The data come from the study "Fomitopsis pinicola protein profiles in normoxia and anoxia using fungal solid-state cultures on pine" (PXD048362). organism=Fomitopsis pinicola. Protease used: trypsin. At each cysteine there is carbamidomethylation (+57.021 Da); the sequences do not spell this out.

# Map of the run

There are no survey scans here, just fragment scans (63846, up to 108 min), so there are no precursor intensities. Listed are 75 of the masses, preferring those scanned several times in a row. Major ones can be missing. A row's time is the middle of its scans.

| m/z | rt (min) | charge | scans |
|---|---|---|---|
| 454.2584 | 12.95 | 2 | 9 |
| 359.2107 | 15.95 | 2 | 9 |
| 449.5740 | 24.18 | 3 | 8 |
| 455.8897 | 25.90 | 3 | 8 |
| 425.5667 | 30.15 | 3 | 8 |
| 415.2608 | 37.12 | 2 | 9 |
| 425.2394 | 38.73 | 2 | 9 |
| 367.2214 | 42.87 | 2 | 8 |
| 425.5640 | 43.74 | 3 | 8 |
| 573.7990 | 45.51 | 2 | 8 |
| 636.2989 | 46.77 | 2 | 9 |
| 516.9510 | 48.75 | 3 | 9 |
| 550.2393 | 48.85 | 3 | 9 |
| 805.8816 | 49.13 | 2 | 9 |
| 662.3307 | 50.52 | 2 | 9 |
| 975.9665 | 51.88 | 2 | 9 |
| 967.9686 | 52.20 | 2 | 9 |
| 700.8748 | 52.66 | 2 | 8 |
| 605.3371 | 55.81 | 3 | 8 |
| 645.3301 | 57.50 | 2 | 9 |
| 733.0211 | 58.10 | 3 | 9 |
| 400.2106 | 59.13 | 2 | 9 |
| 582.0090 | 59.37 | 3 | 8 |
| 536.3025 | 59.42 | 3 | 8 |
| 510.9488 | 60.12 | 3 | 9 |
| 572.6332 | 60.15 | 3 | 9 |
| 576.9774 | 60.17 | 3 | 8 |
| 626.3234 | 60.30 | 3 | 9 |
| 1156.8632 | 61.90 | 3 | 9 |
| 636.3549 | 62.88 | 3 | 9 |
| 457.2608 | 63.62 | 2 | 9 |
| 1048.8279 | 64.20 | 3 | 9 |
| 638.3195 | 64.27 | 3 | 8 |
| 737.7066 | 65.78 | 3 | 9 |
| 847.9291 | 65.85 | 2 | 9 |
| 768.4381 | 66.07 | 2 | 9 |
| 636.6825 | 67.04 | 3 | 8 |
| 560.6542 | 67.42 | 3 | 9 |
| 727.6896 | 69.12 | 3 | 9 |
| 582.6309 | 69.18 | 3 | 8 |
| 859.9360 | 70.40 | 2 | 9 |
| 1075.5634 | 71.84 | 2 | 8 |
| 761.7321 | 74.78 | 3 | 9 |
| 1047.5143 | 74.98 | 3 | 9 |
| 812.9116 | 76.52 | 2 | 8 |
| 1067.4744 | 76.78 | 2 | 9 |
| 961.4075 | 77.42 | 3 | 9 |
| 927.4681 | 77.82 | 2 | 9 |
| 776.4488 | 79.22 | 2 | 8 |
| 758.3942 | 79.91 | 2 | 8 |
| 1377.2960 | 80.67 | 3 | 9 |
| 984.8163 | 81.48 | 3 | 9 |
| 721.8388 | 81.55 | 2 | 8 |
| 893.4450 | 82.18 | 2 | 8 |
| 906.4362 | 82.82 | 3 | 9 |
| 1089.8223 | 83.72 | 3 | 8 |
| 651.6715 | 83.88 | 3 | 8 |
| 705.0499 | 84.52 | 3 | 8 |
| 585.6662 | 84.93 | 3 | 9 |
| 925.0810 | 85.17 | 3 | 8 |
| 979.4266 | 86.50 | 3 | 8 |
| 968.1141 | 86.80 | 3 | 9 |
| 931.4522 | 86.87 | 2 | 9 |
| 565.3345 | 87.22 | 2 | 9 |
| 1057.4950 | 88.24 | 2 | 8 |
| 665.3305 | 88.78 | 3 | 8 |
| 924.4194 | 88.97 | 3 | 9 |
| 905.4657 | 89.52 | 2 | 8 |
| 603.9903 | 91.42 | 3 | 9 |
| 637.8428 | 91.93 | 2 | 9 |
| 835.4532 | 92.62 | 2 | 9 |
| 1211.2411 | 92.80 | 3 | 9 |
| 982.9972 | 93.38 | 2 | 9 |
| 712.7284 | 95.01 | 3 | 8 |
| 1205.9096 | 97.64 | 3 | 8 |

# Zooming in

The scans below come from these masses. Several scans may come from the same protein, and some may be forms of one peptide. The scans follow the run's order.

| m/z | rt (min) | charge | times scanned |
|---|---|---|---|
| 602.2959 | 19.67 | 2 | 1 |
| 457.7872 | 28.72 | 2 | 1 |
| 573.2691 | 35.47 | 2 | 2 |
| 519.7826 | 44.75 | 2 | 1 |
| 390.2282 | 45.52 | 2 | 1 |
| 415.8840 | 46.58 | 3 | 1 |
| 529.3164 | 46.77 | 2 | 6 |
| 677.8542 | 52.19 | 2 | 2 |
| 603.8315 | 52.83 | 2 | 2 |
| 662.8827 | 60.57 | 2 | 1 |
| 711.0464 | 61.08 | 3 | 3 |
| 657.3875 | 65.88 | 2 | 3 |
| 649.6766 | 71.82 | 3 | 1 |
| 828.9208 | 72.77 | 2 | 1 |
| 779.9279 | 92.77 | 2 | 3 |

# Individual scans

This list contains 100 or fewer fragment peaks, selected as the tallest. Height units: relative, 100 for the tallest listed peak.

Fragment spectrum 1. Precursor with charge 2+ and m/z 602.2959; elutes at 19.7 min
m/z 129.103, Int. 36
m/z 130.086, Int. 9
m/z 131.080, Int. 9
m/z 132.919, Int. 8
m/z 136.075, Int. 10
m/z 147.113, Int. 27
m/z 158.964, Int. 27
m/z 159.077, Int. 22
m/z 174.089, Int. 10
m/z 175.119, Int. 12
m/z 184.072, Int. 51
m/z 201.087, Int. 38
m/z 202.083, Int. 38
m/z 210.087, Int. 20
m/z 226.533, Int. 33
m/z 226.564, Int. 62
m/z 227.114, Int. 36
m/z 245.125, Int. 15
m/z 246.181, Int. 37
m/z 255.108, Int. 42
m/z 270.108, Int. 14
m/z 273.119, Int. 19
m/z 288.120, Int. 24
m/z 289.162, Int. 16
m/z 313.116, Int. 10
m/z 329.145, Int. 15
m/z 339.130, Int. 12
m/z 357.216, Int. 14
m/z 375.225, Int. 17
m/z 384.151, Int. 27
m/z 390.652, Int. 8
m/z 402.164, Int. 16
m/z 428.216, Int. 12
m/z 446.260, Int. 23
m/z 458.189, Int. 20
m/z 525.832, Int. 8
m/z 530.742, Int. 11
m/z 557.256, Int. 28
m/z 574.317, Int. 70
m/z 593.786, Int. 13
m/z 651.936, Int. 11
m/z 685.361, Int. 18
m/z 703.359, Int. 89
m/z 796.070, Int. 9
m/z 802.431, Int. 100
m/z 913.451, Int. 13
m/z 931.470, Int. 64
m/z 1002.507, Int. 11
Top candidate: GGSAEVEGAAEVK
Match confidence: 99%
Could also be: -
Fragment annotation: {"y8": 802.431, "y7": 703.359, "y6": 574.317, "y9": 931.470, "b3-H2O": 184.072, "b4-H2O": 255.108, "internal AE": 201.087, "b3": 202.083, "y2": 246.181, "y1-H2O": 129.103, "y1": 147.113, "b5-H2O": 384.151, "internal SAE": 288.120, "y4": 446.260, "internal SA": 159.077, "b4": 273.119, "y3": 375.225, "b5": 402.164, "internal EGAA": 329.145, "a4": 245.125, "internal SAE-H2O": 270.108, "y3-H2O": 357.216, "p-NH3++": 593.786, "y9-H2O": 913.451, "y10": 1002.507, "a3": 174.089, "y1-NH3": 130.086, "internal SA-CO": 131.080}

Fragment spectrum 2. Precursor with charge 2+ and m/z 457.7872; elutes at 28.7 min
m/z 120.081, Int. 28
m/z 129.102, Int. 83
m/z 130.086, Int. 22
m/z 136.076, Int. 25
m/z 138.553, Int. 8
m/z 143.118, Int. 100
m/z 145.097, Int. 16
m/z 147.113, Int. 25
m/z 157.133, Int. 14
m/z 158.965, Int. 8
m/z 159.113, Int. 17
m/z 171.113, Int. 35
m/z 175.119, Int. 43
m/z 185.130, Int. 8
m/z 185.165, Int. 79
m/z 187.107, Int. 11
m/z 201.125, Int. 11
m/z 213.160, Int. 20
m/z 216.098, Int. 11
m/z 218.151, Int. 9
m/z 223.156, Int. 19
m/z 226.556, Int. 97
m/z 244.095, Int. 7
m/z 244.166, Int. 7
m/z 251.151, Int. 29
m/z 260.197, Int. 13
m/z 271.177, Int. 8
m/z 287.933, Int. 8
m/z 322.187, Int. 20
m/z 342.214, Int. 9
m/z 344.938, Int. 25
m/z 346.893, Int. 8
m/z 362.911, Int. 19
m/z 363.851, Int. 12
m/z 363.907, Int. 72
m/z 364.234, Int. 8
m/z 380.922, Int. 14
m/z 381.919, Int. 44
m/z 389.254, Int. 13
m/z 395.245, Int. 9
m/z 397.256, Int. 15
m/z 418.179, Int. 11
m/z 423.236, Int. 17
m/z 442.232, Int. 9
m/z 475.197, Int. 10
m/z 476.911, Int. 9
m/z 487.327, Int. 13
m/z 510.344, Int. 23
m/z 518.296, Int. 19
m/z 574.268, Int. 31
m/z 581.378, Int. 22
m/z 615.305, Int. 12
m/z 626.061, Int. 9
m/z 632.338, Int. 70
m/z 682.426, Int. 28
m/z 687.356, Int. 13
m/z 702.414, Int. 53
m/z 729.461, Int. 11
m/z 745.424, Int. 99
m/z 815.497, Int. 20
Top candidate: VLSQVGLAK
Match confidence: 95%
Could also be: -
Fragment annotation: {"y1-H2O": 129.102, "a2": 185.165, "y7": 702.414, "y1": 147.113, "y1-NH3": 130.086, "y8": 815.497, "b2": 213.160, "y5": 487.327, "y2-NH3": 201.125, "y2": 218.151, "y5++": 244.166}
Likely co-fragmented peptide: AVINETLR [z=2] - b2 171.113, y1 175.119, y3 389.254, y4 518.296, y5 632.338, y6 745.424

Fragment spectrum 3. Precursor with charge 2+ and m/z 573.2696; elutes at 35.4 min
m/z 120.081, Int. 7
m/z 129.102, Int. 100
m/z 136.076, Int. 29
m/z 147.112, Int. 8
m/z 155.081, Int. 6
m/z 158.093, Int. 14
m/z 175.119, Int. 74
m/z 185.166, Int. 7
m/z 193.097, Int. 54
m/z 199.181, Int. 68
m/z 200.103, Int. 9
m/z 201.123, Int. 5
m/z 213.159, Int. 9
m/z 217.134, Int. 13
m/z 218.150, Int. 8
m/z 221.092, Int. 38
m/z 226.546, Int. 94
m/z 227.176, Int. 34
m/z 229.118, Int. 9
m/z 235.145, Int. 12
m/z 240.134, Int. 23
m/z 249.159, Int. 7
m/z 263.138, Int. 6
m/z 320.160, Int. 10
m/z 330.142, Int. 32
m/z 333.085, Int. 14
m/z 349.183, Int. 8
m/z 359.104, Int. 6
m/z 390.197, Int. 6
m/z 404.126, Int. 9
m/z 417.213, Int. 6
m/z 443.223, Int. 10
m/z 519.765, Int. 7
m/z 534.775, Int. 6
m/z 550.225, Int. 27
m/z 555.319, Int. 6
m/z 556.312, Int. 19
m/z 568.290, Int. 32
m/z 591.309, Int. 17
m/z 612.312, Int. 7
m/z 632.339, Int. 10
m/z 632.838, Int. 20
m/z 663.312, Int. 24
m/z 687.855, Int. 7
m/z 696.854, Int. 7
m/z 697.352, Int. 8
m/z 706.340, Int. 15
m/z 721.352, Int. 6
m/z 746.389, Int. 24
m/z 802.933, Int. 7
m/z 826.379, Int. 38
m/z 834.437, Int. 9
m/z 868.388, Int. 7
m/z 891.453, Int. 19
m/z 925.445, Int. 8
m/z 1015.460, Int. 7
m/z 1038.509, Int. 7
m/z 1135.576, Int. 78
Top candidate: GYVYICGDAK
Match confidence: 99%
Could also be: -
Fragment annotation: {"y1-H2O": 129.102, "a2": 193.097, "b2": 221.092, "y7": 826.379, "imm Y": 136.076, "y5": 550.225, "y6": 663.312, "internal CGD": 333.085, "b3": 320.160, "y8": 925.445, "y1": 147.112, "y2": 218.150, "y4": 390.197, "y2-NH3": 201.123}
Likely co-fragmented peptide: IIVEKPFGKDLESSR [z=3] - y1 175.119, b2 227.176, y3 349.183, y5 591.309, y6 706.340, y8 891.453, y10 1135.576

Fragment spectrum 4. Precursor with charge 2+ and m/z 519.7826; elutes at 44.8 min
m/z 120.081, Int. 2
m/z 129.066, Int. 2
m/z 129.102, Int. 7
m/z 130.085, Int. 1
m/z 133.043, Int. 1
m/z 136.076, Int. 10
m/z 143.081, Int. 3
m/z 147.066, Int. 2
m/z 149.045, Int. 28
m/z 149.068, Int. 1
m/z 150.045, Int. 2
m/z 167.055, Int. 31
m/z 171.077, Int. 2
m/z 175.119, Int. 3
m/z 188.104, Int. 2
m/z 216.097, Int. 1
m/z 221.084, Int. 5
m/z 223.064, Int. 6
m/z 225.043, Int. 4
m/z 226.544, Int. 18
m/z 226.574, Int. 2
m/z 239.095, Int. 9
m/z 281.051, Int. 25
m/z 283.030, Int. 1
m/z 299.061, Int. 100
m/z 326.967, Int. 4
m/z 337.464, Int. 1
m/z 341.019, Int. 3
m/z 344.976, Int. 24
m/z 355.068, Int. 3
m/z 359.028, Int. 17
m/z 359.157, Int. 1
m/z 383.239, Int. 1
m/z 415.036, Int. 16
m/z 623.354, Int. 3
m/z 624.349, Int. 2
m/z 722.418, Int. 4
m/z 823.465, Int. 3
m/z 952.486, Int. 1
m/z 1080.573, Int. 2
Top candidate: NTTVSTFLR
Match confidence: 90%
Could also be: -
Fragment annotation: {"y6": 722.418, "y5": 623.354, "y7": 823.465, "y1": 175.119, "imm F": 120.081, "a2": 188.104, "b2": 216.097}

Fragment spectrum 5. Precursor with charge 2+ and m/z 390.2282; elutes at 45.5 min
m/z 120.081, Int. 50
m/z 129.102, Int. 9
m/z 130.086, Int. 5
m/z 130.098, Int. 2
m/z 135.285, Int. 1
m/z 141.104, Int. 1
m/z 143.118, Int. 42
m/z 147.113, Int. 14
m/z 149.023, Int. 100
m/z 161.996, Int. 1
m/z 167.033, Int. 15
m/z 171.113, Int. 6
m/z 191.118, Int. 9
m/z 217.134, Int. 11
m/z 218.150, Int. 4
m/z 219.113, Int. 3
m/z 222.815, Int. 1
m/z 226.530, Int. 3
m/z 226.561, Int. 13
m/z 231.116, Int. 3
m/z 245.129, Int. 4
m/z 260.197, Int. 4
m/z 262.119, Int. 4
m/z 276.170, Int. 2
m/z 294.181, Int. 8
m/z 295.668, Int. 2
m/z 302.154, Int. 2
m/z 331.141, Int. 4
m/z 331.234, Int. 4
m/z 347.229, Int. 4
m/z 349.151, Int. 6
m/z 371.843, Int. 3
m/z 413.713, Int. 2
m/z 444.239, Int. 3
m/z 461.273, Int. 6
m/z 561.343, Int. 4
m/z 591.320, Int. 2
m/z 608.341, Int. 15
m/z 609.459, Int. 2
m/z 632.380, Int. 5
Top candidate: FAVMLAK
Match confidence: 90%
Could also be: GLFNSLK via the M+1 peak (5%)
Fragment annotation for the first candidate: {"imm F": 120.081, "y1": 147.113, "y1-H2O": 129.102, "a2": 191.118, "y6": 632.380, "y1-NH3": 130.086, "y2": 218.150, "y5": 561.343, "y3": 331.234, "b2": 219.113, "internal AVM": 302.154}

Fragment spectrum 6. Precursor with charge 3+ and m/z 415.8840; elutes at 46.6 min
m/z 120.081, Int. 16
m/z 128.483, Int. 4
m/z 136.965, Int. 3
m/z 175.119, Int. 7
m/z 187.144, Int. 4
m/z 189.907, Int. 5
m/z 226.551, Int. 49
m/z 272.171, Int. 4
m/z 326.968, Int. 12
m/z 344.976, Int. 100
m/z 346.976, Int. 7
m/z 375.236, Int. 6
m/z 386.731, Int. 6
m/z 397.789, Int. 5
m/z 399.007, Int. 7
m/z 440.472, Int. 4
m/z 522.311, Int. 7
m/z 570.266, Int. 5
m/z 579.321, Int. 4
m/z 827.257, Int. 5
Top candidate: VHAFDPGFISR
Match confidence: 99%
Could also be: -
Fragment annotation: {"imm F": 120.081, "y1": 175.119, "y4": 522.311, "y3": 375.236, "b5": 570.266, "y5": 579.321}

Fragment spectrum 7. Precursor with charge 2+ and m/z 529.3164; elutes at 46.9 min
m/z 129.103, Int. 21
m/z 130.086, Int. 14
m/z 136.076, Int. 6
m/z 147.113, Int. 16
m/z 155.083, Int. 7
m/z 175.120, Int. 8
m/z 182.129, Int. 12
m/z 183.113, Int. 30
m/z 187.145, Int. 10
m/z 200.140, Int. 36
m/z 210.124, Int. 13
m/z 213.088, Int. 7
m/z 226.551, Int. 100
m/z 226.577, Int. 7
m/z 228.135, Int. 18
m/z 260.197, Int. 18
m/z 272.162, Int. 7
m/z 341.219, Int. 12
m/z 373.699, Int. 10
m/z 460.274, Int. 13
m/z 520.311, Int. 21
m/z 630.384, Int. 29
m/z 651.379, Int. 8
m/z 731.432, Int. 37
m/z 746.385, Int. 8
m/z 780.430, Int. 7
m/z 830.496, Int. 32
Top candidate: QVVTGLAELK
Match confidence: 99%
Could also be: -
Fragment annotation: {"y7": 731.432, "a2": 200.140, "y8": 830.496, "y6": 630.384, "p-H2O++": 520.311, "y1-H2O": 129.103, "b2": 228.135, "y2": 260.197, "y1": 147.113, "y1-NH3": 130.086, "y4": 460.274, "b2-H2O": 210.124, "b7-H2O": 651.379, "b8-H2O": 780.430, "internal TGL": 272.162}

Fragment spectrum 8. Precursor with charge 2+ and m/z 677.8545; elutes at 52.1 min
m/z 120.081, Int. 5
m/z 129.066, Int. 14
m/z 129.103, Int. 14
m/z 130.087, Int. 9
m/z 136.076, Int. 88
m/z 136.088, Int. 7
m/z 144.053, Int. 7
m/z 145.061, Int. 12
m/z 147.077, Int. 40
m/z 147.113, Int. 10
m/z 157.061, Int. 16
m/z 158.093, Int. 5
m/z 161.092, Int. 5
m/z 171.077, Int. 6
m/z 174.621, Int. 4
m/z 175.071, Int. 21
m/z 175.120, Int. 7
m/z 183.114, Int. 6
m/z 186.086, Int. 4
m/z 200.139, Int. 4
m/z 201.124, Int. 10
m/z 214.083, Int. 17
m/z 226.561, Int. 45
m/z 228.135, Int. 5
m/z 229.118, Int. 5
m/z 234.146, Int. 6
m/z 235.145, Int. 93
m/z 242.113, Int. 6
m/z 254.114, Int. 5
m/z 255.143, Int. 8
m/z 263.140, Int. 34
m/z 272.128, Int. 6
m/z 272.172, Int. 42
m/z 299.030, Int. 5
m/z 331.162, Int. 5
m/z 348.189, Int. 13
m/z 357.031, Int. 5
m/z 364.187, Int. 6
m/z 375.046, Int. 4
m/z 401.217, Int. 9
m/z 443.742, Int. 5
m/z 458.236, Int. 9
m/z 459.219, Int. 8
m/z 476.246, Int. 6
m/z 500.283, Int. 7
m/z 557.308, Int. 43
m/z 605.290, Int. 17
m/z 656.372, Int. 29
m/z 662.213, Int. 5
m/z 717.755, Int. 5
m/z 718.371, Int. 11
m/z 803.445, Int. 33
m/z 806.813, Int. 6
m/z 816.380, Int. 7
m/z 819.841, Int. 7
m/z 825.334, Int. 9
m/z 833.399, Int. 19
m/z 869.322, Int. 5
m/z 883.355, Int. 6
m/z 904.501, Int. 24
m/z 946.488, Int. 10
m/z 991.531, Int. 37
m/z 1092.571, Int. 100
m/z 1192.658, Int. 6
Top candidate: YVTSTFVGVEPR
Match confidence: 99%
Could also be: -
Fragment annotation: {"y10": 1092.571, "a2": 235.145, "imm Y": 136.076, "y5": 557.308, "y2": 272.172, "y9": 991.531, "b2": 263.140, "y7": 803.445, "y6": 656.372, "y8": 904.501, "internal VT": 201.124, "y3": 401.217, "y2-NH3": 255.143, "y1": 175.120, "y4": 500.283, "b3": 364.187, "internal VT-H2O": 183.114, "y1-NH3": 158.093, "imm F": 120.081, "internal VE": 229.118, "y8-H2O++": 443.742}

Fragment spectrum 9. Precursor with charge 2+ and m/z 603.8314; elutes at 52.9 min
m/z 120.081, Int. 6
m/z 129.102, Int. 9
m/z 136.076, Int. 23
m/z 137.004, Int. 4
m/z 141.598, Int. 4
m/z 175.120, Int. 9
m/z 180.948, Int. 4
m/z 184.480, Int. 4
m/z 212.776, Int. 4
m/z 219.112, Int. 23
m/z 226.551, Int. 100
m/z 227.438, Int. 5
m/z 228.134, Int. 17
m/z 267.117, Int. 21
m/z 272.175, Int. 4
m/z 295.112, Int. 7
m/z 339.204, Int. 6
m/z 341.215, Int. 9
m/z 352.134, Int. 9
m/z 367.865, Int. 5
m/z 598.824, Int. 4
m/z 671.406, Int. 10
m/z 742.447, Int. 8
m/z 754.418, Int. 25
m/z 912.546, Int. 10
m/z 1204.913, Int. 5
Top candidate: YMGIAPVAAVSK
Match confidence: 90%
Could also be: -
Fragment annotation: {"imm Y": 136.076, "a2": 267.117, "y7": 671.406, "y10": 912.546, "y1-H2O": 129.102, "b3": 352.134, "y8": 742.447, "b2": 295.112, "internal GIAP": 339.204}

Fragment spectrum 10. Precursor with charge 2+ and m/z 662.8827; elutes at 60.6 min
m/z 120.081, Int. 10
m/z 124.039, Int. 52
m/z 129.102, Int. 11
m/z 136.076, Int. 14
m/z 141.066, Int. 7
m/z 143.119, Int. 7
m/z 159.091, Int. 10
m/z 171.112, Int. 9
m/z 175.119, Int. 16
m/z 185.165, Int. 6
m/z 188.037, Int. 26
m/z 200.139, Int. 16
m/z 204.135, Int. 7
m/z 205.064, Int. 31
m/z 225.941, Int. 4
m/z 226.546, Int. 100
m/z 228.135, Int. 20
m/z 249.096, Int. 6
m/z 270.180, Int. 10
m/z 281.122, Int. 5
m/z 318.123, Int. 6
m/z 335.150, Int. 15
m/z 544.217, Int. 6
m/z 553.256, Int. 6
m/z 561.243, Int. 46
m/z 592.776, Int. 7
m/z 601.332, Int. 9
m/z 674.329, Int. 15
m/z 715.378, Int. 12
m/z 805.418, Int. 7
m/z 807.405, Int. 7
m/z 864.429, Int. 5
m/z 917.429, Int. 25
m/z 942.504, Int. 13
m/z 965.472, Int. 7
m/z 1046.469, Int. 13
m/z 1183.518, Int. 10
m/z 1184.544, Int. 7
Top candidate: GLVLNLNGPSGVGK
Match confidence: 90%
Could also be: -
Fragment annotation: {"y10": 942.504, "y8": 715.378, "y1-H2O": 129.102, "b3": 270.180, "y7": 601.332, "b2": 171.112, "y2": 204.135, "a2": 143.119}
Likely co-fragmented peptide: GM(+15.99)INIQQHEGWLPECR [z=3] - y1 175.119, b2 205.064, y2 335.150, y4 561.243, y5 674.329, y7 917.429, y8 1046.469

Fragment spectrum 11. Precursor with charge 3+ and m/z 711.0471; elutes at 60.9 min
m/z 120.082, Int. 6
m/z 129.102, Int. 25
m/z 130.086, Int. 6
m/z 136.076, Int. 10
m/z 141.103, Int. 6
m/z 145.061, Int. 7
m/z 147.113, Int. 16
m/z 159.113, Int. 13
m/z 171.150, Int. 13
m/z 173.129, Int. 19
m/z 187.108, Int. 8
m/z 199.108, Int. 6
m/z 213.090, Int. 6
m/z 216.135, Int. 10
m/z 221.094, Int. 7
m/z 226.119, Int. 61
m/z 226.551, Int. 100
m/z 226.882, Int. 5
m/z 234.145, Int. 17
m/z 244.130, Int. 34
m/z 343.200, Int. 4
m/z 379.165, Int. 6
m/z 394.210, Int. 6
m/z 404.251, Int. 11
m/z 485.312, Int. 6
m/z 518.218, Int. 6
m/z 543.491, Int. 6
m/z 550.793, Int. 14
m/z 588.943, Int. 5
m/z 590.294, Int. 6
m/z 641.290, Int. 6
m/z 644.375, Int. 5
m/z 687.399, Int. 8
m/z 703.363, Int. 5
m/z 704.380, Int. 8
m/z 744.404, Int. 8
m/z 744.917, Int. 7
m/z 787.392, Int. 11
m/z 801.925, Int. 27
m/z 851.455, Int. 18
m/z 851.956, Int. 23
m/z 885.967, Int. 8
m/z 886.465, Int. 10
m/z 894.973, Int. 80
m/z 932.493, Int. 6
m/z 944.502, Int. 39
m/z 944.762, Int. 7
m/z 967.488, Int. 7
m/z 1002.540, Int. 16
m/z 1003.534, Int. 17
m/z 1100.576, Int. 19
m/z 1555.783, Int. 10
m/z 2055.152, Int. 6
Top candidate: GSVVSVDDTIRPGTTLEGLSK
Match confidence: 99%
Could also be: -
Fragment annotation: {"y17++": 894.973, "b3-H2O": 226.119, "y18++": 944.502, "b3": 244.130, "y15++": 801.925, "y1-H2O": 129.102, "y16++ M+1": 851.956, "y16++": 851.455, "y2": 234.145, "y10": 1002.540, "y1": 147.113, "internal SV-CO": 159.113, "y4": 404.251, "y17-NH3++": 886.465, "a3": 216.135, "y14++": 744.404, "internal SV": 187.108, "y17-H2O++": 885.967, "b2": 145.061, "y1-NH3": 130.086, "b4": 343.200}

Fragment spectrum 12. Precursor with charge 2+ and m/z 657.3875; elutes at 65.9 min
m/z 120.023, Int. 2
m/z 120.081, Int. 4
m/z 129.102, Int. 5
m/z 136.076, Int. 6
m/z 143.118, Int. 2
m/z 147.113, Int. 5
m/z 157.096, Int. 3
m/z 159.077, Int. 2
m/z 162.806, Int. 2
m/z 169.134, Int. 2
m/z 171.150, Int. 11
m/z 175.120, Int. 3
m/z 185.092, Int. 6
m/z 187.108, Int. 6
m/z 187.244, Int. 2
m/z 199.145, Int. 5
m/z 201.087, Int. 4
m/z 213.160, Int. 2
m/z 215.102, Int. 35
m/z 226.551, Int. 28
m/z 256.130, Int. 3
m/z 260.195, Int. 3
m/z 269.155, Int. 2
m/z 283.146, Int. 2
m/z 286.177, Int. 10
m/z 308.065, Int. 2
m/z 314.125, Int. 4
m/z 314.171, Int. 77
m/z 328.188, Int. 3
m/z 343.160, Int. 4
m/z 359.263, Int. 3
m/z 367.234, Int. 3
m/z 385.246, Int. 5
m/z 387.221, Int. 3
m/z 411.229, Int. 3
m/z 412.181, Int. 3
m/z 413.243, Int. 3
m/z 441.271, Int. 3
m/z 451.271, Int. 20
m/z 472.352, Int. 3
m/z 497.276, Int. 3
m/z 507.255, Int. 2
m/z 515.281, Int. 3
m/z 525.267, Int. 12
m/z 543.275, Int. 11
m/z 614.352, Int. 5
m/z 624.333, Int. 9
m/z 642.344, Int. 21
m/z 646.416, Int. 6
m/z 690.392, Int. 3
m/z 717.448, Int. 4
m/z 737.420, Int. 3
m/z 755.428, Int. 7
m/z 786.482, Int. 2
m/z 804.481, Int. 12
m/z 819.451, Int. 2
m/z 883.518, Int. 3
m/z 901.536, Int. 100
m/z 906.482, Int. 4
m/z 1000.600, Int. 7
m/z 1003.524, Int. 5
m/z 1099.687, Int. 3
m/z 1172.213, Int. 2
Top candidate: VDVVPSASSLVIK
Match confidence: 99%
Could also be: -
Fragment annotation: {"y9": 901.536, "b3": 314.171, "b2": 215.102, "y9++": 451.271, "y8": 804.481, "internal PSASSL": 543.275, "internal VV-CO": 171.150, "a3": 286.177, "y10": 1000.600, "a2": 187.108, "internal PS": 185.092, "y6": 646.416, "y1": 147.113, "internal VV": 199.145, "a4": 385.246, "y1-H2O": 129.102, "internal PSAS": 343.160, "y7": 717.448, "y3": 359.263, "y11": 1099.687, "internal PSA": 256.130, "internal PS-CO": 157.096, "y2": 260.195, "y4": 472.352, "internal SSLV": 387.221, "y9-H2O": 883.518, "b4": 413.243, "internal SA": 159.077, "internal LV": 213.160, "y8-H2O": 786.482}

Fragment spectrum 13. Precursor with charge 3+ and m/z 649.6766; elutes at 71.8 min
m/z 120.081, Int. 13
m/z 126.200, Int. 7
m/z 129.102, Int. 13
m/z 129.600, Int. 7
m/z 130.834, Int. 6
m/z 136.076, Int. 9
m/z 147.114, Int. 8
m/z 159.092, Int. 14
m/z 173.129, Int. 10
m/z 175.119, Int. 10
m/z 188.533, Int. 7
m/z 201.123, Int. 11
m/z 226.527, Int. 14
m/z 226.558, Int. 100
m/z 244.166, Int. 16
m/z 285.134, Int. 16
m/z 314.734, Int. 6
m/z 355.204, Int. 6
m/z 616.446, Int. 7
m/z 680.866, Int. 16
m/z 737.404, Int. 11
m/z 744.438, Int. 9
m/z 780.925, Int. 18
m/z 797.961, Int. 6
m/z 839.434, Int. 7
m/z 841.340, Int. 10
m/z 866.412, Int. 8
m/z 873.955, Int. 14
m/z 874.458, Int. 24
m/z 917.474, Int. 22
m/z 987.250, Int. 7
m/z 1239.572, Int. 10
Top candidate: LSADSLTASELDSLVNRR
Match confidence: 90%
Could also be: -
Fragment annotation: {"y16++ M+1": 874.458, "y17++": 917.474, "y14++": 780.925, "a3": 244.166, "y12++": 680.866, "y16++": 873.955, "b2": 201.123, "y13++": 737.404, "a2": 173.129, "y1": 175.119, "y6": 744.438}

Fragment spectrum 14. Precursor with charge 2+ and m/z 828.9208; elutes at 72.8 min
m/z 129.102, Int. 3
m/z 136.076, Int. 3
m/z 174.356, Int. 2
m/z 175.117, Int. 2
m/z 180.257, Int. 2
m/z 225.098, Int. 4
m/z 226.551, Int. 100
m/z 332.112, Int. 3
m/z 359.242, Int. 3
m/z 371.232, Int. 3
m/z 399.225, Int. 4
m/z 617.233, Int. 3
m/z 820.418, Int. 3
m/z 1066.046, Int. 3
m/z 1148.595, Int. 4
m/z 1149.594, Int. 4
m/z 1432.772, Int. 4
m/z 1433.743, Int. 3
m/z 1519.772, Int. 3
Top candidate: HSGNIAFDEIVDIAR
Match confidence: 90%
Could also be: -
Fragment annotation: {"b2": 225.098, "y10 M+1": 1149.594, "y10": 1148.595, "y7-H2O++": 399.225, "p-NH3++": 820.418, "y3": 359.242, "y14": 1519.772, "y1": 175.117}

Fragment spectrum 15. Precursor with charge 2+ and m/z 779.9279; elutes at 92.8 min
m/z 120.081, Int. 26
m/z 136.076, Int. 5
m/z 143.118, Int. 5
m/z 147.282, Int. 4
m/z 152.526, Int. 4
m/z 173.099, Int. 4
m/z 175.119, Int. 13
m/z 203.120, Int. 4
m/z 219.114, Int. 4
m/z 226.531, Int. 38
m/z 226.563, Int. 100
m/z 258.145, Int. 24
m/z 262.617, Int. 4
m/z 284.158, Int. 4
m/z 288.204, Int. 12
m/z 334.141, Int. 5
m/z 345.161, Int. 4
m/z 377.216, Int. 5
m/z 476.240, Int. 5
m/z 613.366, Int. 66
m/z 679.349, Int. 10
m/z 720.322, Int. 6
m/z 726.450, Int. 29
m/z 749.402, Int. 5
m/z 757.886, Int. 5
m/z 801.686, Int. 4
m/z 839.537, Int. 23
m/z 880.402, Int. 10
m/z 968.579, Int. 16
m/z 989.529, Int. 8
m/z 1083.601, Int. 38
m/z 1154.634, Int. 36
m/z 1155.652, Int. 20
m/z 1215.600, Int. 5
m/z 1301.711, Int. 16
Top candidate: unidentified

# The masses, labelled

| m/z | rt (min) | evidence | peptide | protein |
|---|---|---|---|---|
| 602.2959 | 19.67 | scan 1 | GGSAEVEGAAEVK | NADPH--cytochrome P450 reductase (S8EQ94) |
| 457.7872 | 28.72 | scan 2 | VLSQVGLAK | 3-ketoacyl-CoA thiolase (S8EJ84) |
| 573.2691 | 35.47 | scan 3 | GYVYICGDAK | NADPH--cytochrome P450 reductase (S8EQ94) |
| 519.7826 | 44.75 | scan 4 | NTTVSTFLR | AAA+ ATPase domain-containing protein (S8EE53) |
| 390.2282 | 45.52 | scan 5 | FAVMLAK | Uncharacterized protein (S8G6N1) |
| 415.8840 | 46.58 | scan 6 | VHAFDPGFISR | AAA+ ATPase domain-containing protein (S8EE53) |
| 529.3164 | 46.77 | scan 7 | QVVTGLAELK | 3-ketoacyl-CoA thiolase (S8EJ84) |
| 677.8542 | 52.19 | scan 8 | YVTSTFVGVEPR | 3-ketoacyl-CoA thiolase (S8EJ84) |
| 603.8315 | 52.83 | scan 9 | YMGIAPVAAVSK | 3-ketoacyl-CoA thiolase (S8EJ84) |
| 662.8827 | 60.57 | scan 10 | GLVLNLNGPSGVGK | AAA+ ATPase domain-containing protein (S8EE53) |
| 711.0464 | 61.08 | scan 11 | GSVVSVDDTIRPGTTLEGLSK | 3-ketoacyl-CoA thiolase (S8EJ84) |
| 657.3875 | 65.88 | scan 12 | VDVVPSASSLVIK | 60S ribosomal protein L12 (A0A165RLF8) |
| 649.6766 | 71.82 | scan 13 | LSADSLTASELDSLVNRR | AAA+ ATPase domain-containing protein (S8EE53) |
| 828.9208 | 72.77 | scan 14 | HSGNIAFDEIVDIAR | 60S ribosomal protein L12 (A0A165RLF8) |
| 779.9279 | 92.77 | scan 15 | unknown | - |

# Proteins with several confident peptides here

- Scans 1 and 3: 2 peptides of NADPH--cytochrome P450 reductase (FOMPIDRAFT_159000, S8EQ94, Fomitopsis schrenkii). These scans cover residues 678-687 and 706-718 of its 732 residues.
- Scans 2, 7, 8, 9 and 11: 5 peptides of 3-ketoacyl-CoA thiolase (FOMPIDRAFT_1028059, S8EJ84, Fomitopsis schrenkii). These scans cover residues 209-229, 276-308 and 358-367 of its 395 residues.
- Scans 4, 6, 10 and 13: 4 peptides of AAA+ ATPase domain-containing protein (FOMPIDRAFT_100694, S8EE53, Fomitopsis schrenkii). These scans cover residues 487-500, 568-576, 592-602 and 628-645 of its 697 residues.
- Scans 12 and 14: 2 peptides of 60S ribosomal protein L12 (DAEQUDRAFT_707641, A0A165RLF8, Daedalea quercina). These scans cover residues 71-83 and 100-114 of its 165 residues.